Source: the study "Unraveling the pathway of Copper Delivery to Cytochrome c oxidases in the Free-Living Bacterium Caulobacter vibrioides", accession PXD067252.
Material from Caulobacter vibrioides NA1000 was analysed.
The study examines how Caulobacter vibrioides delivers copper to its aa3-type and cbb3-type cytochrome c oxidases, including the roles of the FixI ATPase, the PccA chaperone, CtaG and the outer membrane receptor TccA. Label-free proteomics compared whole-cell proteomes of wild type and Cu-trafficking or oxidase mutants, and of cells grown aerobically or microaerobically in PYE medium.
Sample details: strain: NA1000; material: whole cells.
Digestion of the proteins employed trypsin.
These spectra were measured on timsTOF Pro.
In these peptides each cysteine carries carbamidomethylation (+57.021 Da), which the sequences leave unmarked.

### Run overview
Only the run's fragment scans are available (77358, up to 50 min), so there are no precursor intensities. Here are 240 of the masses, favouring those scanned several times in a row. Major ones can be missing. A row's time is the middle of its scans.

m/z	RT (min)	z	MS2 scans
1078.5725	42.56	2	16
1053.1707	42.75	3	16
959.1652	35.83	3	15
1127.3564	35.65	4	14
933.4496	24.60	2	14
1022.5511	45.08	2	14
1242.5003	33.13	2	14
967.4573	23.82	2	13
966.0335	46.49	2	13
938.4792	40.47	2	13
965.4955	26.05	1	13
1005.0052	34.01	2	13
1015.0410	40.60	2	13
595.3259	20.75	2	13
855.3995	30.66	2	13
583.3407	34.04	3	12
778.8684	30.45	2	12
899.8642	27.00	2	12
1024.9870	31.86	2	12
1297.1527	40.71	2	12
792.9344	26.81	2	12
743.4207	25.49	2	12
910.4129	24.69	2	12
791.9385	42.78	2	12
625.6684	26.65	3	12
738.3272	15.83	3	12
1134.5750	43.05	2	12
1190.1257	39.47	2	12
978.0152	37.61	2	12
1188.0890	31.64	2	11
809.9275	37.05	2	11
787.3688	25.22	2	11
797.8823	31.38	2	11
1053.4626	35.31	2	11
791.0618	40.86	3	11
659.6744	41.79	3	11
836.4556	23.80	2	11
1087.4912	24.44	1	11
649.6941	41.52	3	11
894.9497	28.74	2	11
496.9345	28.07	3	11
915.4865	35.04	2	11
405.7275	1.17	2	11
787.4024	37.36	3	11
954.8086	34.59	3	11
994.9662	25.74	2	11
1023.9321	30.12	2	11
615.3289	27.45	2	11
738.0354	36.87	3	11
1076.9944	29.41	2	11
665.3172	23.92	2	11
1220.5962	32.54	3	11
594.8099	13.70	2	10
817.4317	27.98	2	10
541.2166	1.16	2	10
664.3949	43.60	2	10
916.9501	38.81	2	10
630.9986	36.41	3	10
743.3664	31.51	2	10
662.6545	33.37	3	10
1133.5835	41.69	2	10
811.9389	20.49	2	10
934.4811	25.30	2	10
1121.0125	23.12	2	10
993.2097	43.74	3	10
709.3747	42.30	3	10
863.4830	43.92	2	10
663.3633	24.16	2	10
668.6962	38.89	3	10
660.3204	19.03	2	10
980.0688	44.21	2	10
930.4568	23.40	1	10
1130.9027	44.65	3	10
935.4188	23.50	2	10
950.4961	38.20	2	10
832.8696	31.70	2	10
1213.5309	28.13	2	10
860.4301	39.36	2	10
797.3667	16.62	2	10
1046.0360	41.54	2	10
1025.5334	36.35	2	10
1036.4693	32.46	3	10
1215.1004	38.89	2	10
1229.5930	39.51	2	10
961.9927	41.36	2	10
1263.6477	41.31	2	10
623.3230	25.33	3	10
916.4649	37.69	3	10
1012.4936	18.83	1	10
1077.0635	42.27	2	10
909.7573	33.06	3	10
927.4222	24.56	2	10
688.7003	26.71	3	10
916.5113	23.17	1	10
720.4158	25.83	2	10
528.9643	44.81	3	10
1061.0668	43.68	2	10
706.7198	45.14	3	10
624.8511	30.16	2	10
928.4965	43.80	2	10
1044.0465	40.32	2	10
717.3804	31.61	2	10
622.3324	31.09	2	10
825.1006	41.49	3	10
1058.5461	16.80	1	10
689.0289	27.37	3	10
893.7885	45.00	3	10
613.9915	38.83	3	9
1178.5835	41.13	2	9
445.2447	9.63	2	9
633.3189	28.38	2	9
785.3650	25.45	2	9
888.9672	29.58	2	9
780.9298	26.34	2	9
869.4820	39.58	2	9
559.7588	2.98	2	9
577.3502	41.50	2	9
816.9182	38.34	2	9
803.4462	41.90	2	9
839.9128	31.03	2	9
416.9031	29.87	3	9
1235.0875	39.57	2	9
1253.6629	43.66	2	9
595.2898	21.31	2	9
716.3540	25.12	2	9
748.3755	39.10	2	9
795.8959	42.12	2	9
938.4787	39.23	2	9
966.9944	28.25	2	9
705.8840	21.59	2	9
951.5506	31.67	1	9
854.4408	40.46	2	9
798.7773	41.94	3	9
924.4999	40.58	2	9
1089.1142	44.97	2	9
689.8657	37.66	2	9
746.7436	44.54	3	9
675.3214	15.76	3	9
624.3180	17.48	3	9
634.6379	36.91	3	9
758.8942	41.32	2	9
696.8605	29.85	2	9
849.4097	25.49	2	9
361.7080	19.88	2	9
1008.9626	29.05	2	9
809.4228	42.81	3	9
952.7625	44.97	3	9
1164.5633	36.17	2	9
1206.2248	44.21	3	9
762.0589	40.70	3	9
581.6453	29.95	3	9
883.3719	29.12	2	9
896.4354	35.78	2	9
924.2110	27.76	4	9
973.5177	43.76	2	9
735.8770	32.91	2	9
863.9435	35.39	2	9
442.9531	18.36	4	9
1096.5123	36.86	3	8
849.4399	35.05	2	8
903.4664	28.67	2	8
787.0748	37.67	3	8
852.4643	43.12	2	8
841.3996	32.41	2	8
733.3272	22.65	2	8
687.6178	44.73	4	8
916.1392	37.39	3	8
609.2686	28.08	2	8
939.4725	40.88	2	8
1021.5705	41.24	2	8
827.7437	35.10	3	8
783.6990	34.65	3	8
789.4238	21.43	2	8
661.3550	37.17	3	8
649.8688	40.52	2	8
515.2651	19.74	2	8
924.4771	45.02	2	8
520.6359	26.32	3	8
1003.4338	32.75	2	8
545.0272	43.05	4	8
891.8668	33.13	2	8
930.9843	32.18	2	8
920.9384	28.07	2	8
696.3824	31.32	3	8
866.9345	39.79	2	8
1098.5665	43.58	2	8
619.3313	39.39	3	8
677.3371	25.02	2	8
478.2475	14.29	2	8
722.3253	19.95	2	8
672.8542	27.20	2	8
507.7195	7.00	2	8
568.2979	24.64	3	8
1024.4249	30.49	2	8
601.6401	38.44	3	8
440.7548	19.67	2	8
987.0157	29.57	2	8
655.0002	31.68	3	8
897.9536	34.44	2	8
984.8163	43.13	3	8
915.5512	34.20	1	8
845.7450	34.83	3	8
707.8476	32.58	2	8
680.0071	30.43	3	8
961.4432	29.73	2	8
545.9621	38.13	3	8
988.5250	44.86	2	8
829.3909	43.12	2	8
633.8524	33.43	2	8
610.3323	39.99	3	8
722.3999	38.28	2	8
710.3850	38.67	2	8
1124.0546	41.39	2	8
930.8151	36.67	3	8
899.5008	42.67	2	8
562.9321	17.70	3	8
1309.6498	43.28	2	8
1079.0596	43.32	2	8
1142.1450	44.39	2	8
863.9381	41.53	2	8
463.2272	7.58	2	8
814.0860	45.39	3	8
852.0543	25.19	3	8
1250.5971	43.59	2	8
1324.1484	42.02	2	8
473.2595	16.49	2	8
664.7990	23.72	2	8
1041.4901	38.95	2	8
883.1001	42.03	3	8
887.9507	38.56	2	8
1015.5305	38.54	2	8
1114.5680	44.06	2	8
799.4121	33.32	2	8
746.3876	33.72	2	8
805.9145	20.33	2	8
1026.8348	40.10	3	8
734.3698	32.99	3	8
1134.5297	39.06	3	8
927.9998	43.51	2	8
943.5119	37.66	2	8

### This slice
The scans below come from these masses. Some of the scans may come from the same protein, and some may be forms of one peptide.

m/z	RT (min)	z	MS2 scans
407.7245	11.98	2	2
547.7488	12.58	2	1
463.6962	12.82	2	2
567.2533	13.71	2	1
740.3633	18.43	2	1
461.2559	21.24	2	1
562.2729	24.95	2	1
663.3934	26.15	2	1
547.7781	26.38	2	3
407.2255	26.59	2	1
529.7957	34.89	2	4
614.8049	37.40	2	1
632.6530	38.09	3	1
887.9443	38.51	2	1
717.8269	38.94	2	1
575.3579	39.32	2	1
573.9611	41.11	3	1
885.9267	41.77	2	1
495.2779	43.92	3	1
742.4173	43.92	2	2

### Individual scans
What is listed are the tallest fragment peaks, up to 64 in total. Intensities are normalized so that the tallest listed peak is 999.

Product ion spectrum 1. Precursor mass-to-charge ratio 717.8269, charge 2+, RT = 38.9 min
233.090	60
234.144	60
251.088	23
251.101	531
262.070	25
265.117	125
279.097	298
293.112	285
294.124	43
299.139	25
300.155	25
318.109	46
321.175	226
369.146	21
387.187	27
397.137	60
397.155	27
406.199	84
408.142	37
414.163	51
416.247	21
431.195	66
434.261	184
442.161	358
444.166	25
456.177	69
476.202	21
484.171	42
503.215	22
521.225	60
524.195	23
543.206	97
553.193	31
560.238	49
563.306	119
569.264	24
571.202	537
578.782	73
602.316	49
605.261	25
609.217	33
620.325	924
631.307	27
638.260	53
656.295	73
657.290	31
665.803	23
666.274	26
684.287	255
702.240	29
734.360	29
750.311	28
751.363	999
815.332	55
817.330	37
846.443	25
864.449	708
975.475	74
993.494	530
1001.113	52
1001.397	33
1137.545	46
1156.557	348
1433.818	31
ID: DYYELMGEISSK [0.99]
Source protein: DUF2170 domain-containing protein (CCNA_02448, A0A0H3C934)
Explained peaks: y(2) at 234.144; a(2) at 251.101; int YE-CO at 265.117; b(2) at 279.097; int YE at 293.112; int GEI at 300.155; int MGE at 318.109; y(3) at 321.175; int GEIS at 387.187; int YEL at 406.199; a(3) at 414.163; y(4)-H2O at 416.247; int ELMG at 431.195; y(4) at 434.261; b(3) at 442.161; int YYE at 456.177; a(4) at 543.206; b(4)-H2O at 553.193; y(5) at 563.306; int YYEL at 569.264; b(4) at 571.202; y(10)++ at 578.782; y(6)-H2O at 602.316; y(6) at 620.325; a(5) at 656.295; b(5)-H2O at 666.274; b(5) at 684.287; y(7) at 751.363; b(6) at 815.332; y(8)-H2O at 846.443; y(8) at 864.449; y(9)-H2O at 975.475; y(9) at 993.494; b(8) at 1001.397; y(10) at 1156.557

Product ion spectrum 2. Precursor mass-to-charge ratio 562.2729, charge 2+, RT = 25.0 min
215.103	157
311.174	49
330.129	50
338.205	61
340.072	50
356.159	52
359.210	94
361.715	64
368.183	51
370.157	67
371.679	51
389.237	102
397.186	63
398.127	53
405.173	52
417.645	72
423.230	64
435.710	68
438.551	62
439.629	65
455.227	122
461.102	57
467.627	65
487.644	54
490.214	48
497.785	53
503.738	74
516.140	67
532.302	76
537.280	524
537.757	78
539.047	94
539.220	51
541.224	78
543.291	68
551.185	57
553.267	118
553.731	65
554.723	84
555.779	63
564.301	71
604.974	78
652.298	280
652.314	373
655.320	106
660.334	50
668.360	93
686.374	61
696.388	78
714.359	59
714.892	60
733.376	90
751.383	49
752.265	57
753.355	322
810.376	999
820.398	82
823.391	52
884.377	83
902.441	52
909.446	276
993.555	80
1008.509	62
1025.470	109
ID: VDVGTDGGFTR [0.99]
Source protein: Lipoprotein (CCNA_00169, A0A0H3C5B8)
Explained peaks: b(2) at 215.103; y(9)++ at 455.227; y(10)-H2O++ at 503.738; y(5) at 537.280; precursor-H2O++ at 553.267; y(7) at 753.355; y(8) at 810.376; y(9) at 909.446

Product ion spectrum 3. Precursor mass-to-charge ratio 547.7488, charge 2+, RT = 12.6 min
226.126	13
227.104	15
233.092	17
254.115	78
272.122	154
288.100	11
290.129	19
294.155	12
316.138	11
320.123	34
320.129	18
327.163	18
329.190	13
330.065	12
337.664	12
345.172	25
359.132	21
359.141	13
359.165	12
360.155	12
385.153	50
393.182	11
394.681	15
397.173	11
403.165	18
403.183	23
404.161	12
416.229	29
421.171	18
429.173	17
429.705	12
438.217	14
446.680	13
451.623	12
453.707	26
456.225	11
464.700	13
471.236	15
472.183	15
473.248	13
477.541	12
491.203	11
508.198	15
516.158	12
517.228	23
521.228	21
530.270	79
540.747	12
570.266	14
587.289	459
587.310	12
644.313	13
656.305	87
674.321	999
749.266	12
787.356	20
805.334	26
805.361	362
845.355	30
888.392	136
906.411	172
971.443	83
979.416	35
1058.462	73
ID: STTMSGGGSGPR [0.99]
Source protein: Lipoprotein (CCNA_01344, A0A0H3C7V0)
Explained peaks: b(3)-H2O at 272.122; int TMS at 320.129; y(3) at 329.190; y(8)++ at 337.664; a(4) at 393.182; b(4)-H2O at 403.165; y(9)++ at 403.183; y(4) at 416.229; b(4) at 421.171; y(10)++ at 453.707; y(5)-NH3 at 456.225; y(5) at 473.248; b(5) at 508.198; y(6) at 530.270; y(7)-NH3 at 570.266; y(7) at 587.289; y(8)-H2O at 656.305; y(8) at 674.321; y(9)-H2O at 787.356; y(9) at 805.361; y(10)-H2O at 888.392; y(10) at 906.411

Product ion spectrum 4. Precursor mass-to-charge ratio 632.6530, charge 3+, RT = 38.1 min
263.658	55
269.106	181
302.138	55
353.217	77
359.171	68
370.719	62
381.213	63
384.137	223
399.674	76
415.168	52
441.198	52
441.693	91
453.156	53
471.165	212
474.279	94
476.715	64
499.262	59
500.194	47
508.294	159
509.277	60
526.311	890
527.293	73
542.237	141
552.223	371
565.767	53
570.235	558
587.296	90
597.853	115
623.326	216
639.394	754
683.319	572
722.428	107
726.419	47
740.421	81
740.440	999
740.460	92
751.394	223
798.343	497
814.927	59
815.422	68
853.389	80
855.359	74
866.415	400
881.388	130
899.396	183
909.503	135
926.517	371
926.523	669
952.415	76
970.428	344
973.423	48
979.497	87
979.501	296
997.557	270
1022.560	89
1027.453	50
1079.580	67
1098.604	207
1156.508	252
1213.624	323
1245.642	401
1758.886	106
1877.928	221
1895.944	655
ID: HMDSVIDTAWTIHTLR [0.99]
Source protein: DUF2170 domain-containing protein (CCNA_02448, A0A0H3C934)
Explained peaks: y(4)++ at 263.658; b(2) at 269.106; int TAW at 359.171; y(6)++ at 370.719; b(3) at 384.137; b(7)++ at 399.674; b(8)-H2O++ at 441.198; b(4)-H2O at 453.156; b(4) at 471.165; b(9)-H2O++ at 476.715; y(4)-H2O at 508.294; y(4)-NH3 at 509.277; y(4) at 526.311; a(5) at 542.237; b(5)-H2O at 552.223; b(5) at 570.235; y(5) at 639.394; b(6) at 683.319; y(6)-H2O at 722.428; y(6) at 740.440; b(7) at 798.343; b(8)-H2O at 881.388; b(8) at 899.396; y(7)-NH3 at 909.503; y(7) at 926.523; b(9)-H2O at 952.415; b(9) at 970.428; y(8) at 997.557; y(9) at 1098.604; b(10) at 1156.508; y(10) at 1213.624; y(15) at 1758.886; precursor at 1895.944

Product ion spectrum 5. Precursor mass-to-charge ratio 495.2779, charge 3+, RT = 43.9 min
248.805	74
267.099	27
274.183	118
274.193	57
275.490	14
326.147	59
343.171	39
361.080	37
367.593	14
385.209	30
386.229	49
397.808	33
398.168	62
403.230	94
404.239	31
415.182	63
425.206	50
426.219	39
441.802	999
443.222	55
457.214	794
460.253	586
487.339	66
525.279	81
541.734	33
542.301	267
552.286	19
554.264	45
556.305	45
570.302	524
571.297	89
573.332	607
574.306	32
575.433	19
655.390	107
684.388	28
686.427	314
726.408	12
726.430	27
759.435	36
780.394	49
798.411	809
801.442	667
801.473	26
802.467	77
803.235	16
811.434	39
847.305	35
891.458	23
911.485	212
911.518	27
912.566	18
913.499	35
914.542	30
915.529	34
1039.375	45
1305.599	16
ID: RADNILDILGEVR [0.99]
Source protein: Flagellar assembly protein FliX (fliX, O32348)
Explained peaks: y(2) at 274.183; b(3)-NH3 at 326.147; b(3) at 343.171; y(3) at 403.230; y(4)-NH3 at 443.222; b(4) at 457.214; y(4) at 460.253; a(5) at 542.301; b(5)-H2O at 552.286; y(5)-NH3 at 556.305; b(5) at 570.302; y(5) at 573.332; y(6) at 686.427; b(7)-H2O at 780.394; b(7) at 798.411; y(7) at 801.442; b(8) at 911.485; y(8) at 914.542

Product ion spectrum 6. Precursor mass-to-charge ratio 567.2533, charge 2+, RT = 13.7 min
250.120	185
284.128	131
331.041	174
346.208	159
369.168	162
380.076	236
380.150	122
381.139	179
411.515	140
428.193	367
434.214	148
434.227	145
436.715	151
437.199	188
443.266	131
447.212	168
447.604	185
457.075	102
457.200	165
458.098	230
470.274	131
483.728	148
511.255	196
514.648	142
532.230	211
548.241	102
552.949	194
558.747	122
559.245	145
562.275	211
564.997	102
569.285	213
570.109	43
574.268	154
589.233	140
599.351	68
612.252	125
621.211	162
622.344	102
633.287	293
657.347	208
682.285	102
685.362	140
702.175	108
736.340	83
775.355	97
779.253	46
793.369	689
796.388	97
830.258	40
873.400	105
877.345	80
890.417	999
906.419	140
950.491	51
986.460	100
ID: ENPGSSQAMGR [0.99]
Source protein: Heparan-alpha-glucosaminide N-acetyltransferase catalytic domain-containing protein (CCNA_00575, A0A0H3C5T0)
Explained peaks: b(4)-H2O at 380.150; b(4)-NH3 at 381.139; y(4) at 434.214; y(9)-NH3++ at 437.199; int PGSSQ at 457.200; precursor-NH3++ at 558.747; precursor-NH3++ isotope at 559.245; y(5) at 562.275; b(7)-H2O at 682.285; y(7) at 736.340; y(8)-H2O at 775.355; y(8) at 793.369; y(9)-NH3 at 873.400; y(9) at 890.417; y(10)-H2O at 986.460

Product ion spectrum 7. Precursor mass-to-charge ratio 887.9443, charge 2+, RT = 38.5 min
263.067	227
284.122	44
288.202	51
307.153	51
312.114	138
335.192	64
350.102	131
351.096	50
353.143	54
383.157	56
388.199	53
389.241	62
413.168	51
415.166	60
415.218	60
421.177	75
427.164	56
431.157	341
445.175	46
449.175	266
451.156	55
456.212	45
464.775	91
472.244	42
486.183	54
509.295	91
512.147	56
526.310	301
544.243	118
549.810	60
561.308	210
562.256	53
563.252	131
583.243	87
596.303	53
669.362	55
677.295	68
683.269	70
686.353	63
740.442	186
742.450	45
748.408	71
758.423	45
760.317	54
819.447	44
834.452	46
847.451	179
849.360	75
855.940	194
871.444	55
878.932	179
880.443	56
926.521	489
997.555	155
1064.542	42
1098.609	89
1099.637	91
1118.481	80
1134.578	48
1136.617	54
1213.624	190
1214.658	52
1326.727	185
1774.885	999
Relative to scan 4, the neutral mass is about 121.06 Da lighter. The peaks in common include scan 4's y(4), y(6), y(7), y(8), y(9) and y(10). Moved by the same mass: scan 4's b(3) to 263.067 (b(2) here), b(4) to 350.102 (b(3) here), b(5) to 449.175 (b(4) here), b(6) to 562.256 (b(5) here), b(9) to 849.360 (b(8) here).
ID: M(ox)DSVIDTAWTIHTLR [0.99]
Source protein: DUF2170 domain-containing protein (CCNA_02448, A0A0H3C934)
Explained peaks: b(2) at 263.067; y(2) at 288.202; b(3) at 350.102; int DSVI at 415.218; a(4) at 421.177; b(4)-H2O at 431.157; b(4) at 449.175; y(4) at 526.310; b(5)-H2O at 544.243; y(9)++ at 549.810; b(5) at 562.256; y(6) at 740.442; y(13)-NH3++ at 748.408; b(7)-H2O at 760.317; b(8) at 849.360; precursor-CH4SO++ at 855.940; precursor-H2O++ at 878.932; y(7) at 926.521; y(8) at 997.555; y(9) at 1098.609; b(10)-H2O at 1118.481; y(10) at 1213.624; y(11) at 1326.727; precursor at 1774.885

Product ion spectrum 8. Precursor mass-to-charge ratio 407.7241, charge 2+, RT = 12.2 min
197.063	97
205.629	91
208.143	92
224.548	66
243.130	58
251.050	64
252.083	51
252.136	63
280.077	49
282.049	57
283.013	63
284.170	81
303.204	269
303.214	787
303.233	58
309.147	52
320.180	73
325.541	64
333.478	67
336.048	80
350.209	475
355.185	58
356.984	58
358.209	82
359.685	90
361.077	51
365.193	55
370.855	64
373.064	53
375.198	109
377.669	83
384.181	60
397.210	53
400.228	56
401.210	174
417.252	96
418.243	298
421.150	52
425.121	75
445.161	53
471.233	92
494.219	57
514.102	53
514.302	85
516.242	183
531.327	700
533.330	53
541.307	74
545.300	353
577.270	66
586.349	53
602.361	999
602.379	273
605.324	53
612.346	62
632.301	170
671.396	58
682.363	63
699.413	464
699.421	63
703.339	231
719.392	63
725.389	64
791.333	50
ID: DPAIDKR [0.99]
Source protein: Methane oxygenase, PmoA family (CCNA_01600, A0A0H3C711)
Explained peaks: y(2) at 303.214; y(6)++ at 350.209; b(4) at 397.210; y(3)-H2O at 400.228; y(3)-NH3 at 401.210; y(3) at 418.243; b(5)-H2O at 494.219; y(4)-NH3 at 514.302; y(4) at 531.327; y(5) at 602.361; y(6) at 699.413

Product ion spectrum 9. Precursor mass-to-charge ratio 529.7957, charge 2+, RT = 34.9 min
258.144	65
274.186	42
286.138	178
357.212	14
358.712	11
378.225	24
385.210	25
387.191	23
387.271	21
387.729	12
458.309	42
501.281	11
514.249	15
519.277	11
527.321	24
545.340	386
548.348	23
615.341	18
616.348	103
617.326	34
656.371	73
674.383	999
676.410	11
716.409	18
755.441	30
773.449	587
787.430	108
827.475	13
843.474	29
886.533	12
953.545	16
ID: DGLVESALVR [0.99]
Source protein: DUF2170 domain-containing protein (CCNA_02448, A0A0H3C934)
Explained peaks: a(3) at 258.144; y(2) at 274.186; b(3) at 286.138; a(4) at 357.212; y(7)-H2O++ at 378.225; b(4) at 385.210; y(3) at 387.271; y(4) at 458.309; b(5) at 514.249; y(5) at 545.340; y(6)-H2O at 656.371; y(6) at 674.383; y(7)-H2O at 755.441; y(7) at 773.449; y(8) at 886.533

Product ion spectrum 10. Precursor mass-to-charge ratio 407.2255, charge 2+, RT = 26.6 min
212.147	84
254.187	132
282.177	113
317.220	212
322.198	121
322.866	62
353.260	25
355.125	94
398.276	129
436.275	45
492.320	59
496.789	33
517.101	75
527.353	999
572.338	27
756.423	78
ID: GGGDPLGLK [0.65]
Source protein: ATP-dependent DNA helicase recG (recG, A0A0H3C9J8), if the peptide is right
Explained peaks: y(3) at 317.220; y(5) at 527.353; y(8) at 756.423

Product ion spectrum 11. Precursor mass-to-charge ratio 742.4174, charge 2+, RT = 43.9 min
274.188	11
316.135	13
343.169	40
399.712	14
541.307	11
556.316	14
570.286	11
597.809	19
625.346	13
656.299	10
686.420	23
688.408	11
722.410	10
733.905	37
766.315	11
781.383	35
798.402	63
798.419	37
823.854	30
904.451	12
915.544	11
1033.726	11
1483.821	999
The same neutral mass as scan 5, at another charge and at about the same time. The peaks in common include scan 5's b(3), b(7), y(2) and y(6).
ID: RADNILDILGEVR [0.90]
Source protein: Flagellar assembly protein FliX (fliX, O32348)
Explained peaks: y(2) at 274.188; b(3) at 343.169; b(7)++ at 399.712; b(10)++ at 541.307; y(5)-NH3 at 556.316; y(6) at 686.420; precursor-NH3++ at 733.905; b(7)-NH3 at 781.383; b(7) at 798.419; precursor at 1483.821

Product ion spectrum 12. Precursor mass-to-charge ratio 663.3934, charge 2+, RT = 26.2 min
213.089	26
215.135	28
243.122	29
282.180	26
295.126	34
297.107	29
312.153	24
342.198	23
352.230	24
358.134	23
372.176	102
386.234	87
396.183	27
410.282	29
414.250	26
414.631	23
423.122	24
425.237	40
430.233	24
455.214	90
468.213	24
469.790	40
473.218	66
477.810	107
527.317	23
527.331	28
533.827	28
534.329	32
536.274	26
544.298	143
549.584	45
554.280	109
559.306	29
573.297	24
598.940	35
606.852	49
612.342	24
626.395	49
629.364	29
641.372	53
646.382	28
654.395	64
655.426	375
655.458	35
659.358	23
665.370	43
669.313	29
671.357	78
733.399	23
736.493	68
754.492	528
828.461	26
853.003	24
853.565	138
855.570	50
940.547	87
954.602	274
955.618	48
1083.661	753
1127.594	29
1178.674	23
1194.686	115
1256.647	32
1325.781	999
ID: LEETVVIRPAAK [0.99]
Source protein: Methane oxygenase, PmoA family (CCNA_01600, A0A0H3C711)
Explained peaks: a(2) at 215.135; b(3) at 372.176; y(4) at 386.234; b(4)-H2O at 455.214; b(4) at 473.218; y(9)++ at 477.810; b(5)-H2O at 554.280; y(11)++ at 606.852; precursor-H2O++ at 654.395; y(6) at 655.426; b(6) at 671.357; y(7) at 754.492; y(8) at 853.565; b(8) at 940.547; y(9) at 954.602; y(10) at 1083.661; y(11)-H2O at 1194.686; precursor at 1325.781

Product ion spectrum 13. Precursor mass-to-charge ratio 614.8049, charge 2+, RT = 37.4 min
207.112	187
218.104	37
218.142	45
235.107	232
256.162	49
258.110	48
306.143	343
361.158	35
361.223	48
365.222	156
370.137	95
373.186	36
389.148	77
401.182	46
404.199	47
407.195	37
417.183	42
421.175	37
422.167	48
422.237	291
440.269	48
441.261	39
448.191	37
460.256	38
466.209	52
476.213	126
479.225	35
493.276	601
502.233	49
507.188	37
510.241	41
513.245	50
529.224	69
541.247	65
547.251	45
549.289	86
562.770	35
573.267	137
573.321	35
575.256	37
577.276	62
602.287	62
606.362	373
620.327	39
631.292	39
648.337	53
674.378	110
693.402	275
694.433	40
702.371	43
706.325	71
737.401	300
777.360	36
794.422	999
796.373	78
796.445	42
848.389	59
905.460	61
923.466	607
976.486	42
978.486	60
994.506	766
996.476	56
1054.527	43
ID: AYAEGMLAGFAK [0.99]
Source protein: Protein ydhR (CCNA_01912, A0A0H3C7Q3)
Explained peaks: a(2) at 207.112; b(2) at 235.107; int AEG at 258.110; b(3) at 306.143; y(3) at 365.222; int AEGM at 389.148; b(4)-H2O at 417.183; y(4) at 422.237; y(5) at 493.276; y(6) at 606.362; y(7) at 737.401; y(8) at 794.422; y(9)-H2O at 905.460; y(9) at 923.466; y(10)-H2O at 976.486; y(10) at 994.506

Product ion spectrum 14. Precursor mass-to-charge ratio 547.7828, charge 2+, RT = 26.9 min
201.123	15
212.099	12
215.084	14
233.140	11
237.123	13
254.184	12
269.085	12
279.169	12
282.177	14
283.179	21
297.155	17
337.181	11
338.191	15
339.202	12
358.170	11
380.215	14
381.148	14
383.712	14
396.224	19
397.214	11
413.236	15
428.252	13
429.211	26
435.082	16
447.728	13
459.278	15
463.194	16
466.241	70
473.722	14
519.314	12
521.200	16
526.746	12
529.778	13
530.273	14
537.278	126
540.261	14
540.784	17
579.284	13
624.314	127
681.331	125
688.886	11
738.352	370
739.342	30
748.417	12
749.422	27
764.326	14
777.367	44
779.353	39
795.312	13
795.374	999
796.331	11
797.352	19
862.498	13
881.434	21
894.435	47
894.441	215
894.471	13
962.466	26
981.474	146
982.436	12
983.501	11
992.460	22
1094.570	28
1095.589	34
ID: LSVGGGSASFGR [0.99]
Source protein: Lipoprotein (CCNA_01344, A0A0H3C7V0)
Explained peaks: b(2) at 201.123; b(4)-H2O at 339.202; b(5)-H2O at 396.224; y(10)++ at 447.728; y(4) at 466.241; y(5) at 537.278; y(6) at 624.314; y(7) at 681.331; y(8) at 738.352; y(9)-H2O at 777.367; y(9) at 795.374; y(10) at 894.441; y(11) at 981.474

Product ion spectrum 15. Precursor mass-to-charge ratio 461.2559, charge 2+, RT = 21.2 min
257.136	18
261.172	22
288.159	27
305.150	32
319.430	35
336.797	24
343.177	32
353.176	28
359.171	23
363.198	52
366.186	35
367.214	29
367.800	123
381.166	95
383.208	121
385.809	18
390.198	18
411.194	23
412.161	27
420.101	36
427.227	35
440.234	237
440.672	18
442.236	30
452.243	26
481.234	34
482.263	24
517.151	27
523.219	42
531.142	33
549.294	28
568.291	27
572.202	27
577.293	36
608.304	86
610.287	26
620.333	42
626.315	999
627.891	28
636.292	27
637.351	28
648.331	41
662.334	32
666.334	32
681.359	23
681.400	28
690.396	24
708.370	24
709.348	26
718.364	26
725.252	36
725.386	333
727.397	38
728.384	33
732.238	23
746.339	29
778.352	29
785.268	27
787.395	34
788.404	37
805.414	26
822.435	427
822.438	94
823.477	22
ID: VPVWGHAR [0.99]
Source protein: DUF2855 domain-containing protein (CCNA_03186, A0A0H3CCH5)
Explained peaks: y(5)-NH3++ at 305.150; int VWG at 343.177; y(6)++ at 363.198; y(3)-NH3 at 366.186; int WGH at 381.166; y(3) at 383.208; y(4) at 440.234; precursor-H2O++ at 452.243; int PVWGH at 577.293; y(5) at 626.315; y(6)-NH3 at 708.370; y(6) at 725.386; y(7)-NH3 at 805.414; y(7) at 822.438

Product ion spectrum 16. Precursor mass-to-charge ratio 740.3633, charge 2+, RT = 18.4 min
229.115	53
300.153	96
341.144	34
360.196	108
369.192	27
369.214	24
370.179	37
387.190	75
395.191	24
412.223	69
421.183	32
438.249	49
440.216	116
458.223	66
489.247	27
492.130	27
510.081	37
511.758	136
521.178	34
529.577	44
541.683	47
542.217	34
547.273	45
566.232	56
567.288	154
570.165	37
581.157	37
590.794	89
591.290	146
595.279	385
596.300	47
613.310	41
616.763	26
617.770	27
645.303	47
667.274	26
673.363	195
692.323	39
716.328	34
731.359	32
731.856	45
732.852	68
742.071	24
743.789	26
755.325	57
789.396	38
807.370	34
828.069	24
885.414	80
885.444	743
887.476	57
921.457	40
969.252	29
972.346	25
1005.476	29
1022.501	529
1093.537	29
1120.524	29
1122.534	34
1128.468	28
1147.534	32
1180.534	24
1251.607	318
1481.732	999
ID: VEASAHPDIAEGQR [0.99]
Source protein: DUF2855 domain-containing protein (CCNA_03186, A0A0H3CCH5)
Explained peaks: b(2) at 229.115; b(3) at 300.153; y(3) at 360.196; b(4) at 387.190; int AHPD at 421.183; b(5)-H2O at 440.216; b(5) at 458.223; y(4) at 489.247; y(9)++ at 511.758; y(10)++ at 547.273; a(6) at 567.288; y(11)++ at 590.794; b(6) at 595.279; y(6) at 673.363; b(7) at 692.323; precursor-H2O++ at 731.359; precursor-NH3++ at 731.856; b(8) at 807.370; y(8) at 885.444; y(9)-NH3 at 1005.476; y(9) at 1022.501; y(10) at 1093.537; b(11) at 1120.524; y(12) at 1251.607

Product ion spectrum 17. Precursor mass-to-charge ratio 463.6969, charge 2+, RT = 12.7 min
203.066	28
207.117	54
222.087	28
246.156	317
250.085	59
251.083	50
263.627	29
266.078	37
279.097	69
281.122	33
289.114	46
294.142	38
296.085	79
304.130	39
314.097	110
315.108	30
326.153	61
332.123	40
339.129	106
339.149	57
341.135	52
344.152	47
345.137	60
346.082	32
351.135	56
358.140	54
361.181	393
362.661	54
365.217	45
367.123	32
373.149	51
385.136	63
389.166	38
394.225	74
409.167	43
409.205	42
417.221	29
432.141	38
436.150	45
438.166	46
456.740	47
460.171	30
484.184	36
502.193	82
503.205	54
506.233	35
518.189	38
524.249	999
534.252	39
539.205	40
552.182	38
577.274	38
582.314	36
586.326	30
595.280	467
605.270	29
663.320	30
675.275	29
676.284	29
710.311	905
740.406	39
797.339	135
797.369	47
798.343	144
ID: ESDAYDAR [0.99]
Source protein: Lipoprotein (CCNA_01344, A0A0H3C7V0)
Explained peaks: int SD at 203.066; y(2) at 246.156; int YD at 279.097; b(3)-H2O at 314.097; y(3)-NH3 at 344.152; y(3) at 361.181; b(4)-H2O at 385.136; y(4)-H2O at 506.233; y(4) at 524.249; y(5)-H2O at 577.274; y(5) at 595.280; y(6) at 710.311; y(7) at 797.339

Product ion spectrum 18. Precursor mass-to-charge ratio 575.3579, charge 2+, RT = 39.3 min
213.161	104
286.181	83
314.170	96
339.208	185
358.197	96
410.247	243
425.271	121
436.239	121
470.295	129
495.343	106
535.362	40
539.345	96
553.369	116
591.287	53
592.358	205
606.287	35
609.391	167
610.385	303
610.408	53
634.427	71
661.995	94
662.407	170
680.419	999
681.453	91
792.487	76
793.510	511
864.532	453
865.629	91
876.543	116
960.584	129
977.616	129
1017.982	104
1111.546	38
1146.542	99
ID: TAIALAALLHR [0.99]
Source protein: DUF2855 domain-containing protein (CCNA_03186, A0A0H3CCH5)
Explained peaks: b(3) at 286.181; b(4)-H2O at 339.208; b(5) at 470.295; y(5)-NH3 at 592.358; y(5) at 609.391; y(6) at 680.419; y(7) at 793.510; y(8) at 864.532; y(9)-NH3 at 960.584; y(9) at 977.616

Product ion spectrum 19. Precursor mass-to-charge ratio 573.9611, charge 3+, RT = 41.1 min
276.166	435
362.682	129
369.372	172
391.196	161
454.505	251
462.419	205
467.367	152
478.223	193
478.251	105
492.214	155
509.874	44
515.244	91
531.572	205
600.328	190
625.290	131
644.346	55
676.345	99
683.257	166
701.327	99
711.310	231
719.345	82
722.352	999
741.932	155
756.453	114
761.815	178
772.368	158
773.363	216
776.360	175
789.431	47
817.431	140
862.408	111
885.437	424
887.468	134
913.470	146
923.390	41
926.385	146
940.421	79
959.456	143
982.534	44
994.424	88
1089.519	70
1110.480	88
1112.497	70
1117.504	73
ID: KVDGDWALIPFSDTR [0.99]
Source protein: Heparan-alpha-glucosaminide N-acetyltransferase catalytic domain-containing protein (CCNA_00575, A0A0H3C5T0)
Explained peaks: y(2) at 276.166; y(3) at 391.196; y(4) at 478.223; b(5) at 515.244; y(5) at 625.290; b(6) at 701.327; y(6) at 722.352; b(7) at 772.368; y(7)-H2O at 817.431; b(8) at 885.437

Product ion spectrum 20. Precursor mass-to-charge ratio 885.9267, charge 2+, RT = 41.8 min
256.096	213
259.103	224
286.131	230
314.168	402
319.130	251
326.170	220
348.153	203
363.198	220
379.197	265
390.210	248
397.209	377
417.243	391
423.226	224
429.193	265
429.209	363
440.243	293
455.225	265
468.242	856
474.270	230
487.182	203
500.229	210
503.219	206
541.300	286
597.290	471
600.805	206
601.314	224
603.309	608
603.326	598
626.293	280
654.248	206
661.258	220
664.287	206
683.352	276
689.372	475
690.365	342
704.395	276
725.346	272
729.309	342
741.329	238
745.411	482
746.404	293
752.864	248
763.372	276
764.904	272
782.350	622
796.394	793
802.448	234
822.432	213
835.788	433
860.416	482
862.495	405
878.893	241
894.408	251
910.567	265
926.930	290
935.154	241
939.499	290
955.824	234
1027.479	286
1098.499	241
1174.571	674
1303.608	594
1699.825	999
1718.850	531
ID: APDLAEWQDAAWIER [0.99]
Source protein: ATP-dependent DNA helicase recG (recG, A0A0H3C9J8)
Explained peaks: int PDL at 326.170; b(4)-H2O at 379.197; b(4) at 397.209; y(3) at 417.243; b(5) at 468.242; b(6) at 597.290; y(4) at 603.326; y(6) at 745.411; y(7) at 860.416; b(8)-NH3 at 894.408; y(9) at 1174.571; y(10) at 1303.608; y(14) at 1699.825

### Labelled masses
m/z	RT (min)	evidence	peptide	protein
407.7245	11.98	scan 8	DPAIDKR	Methane oxygenase, PmoA family (A0A0H3C711)
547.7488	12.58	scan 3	STTMSGGGSGPR	Lipoprotein (A0A0H3C7V0)
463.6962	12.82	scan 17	ESDAYDAR	Lipoprotein (A0A0H3C7V0)
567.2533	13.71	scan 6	ENPGSSQAMGR	Heparan-alpha-glucosaminide N-acetyltransferase catalytic domain-containing protein (A0A0H3C5T0)
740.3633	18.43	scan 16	VEASAHPDIAEGQR	DUF2855 domain-containing protein (A0A0H3CCH5)
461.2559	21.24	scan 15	VPVWGHAR	DUF2855 domain-containing protein (A0A0H3CCH5)
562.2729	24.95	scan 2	VDVGTDGGFTR	Lipoprotein (A0A0H3C5B8)
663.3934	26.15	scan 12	LEETVVIRPAAK	Methane oxygenase, PmoA family (A0A0H3C711)
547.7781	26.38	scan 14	LSVGGGSASFGR	Lipoprotein (A0A0H3C7V0)
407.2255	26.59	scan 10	GGGDPLGLK (uncertain)	recG, if the peptide is right
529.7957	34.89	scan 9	DGLVESALVR	DUF2170 domain-containing protein (A0A0H3C934)
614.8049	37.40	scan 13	AYAEGMLAGFAK	Protein ydhR (A0A0H3C7Q3)
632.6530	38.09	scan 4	HMDSVIDTAWTIHTLR	DUF2170 domain-containing protein (A0A0H3C934)
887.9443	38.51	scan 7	M(ox)DSVIDTAWTIHTLR	DUF2170 domain-containing protein (A0A0H3C934)
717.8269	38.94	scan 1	DYYELMGEISSK	DUF2170 domain-containing protein (A0A0H3C934)
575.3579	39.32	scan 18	TAIALAALLHR	DUF2855 domain-containing protein (A0A0H3CCH5)
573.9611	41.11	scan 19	KVDGDWALIPFSDTR	Heparan-alpha-glucosaminide N-acetyltransferase catalytic domain-containing protein (A0A0H3C5T0)
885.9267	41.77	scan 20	APDLAEWQDAAWIER	recG
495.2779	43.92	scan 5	RADNILDILGEVR	fliX
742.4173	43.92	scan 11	RADNILDILGEVR	fliX

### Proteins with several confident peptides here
- Scans 1, 4, 7 and 9: 4 peptides of DUF2170 domain-containing protein (CCNA_02448, A0A0H3C934). These scans cover residues 71-96 and 176-187 of its 223 residues.
- Scans 3, 14 and 17: 3 peptides of Lipoprotein (CCNA_01344, A0A0H3C7V0). These scans cover residues 99-122 and 158-165 of its 178 residues.
- Scans 6 and 19: 2 peptides of Heparan-alpha-glucosaminide N-acetyltransferase catalytic domain-containing protein (CCNA_00575, A0A0H3C5T0). These scans cover residues 103-117 and 223-233 of its 372 residues.
- Scans 8 and 12: 2 peptides of Methane oxygenase, PmoA family (CCNA_01600, A0A0H3C711). These scans cover residues 23-29 and 288-299 of its 302 residues.
- Scans 15, 16 and 18: 3 peptides of DUF2855 domain-containing protein (CCNA_03186, A0A0H3CCH5). These scans cover residues 88-109 and 198-208 of its 371 residues.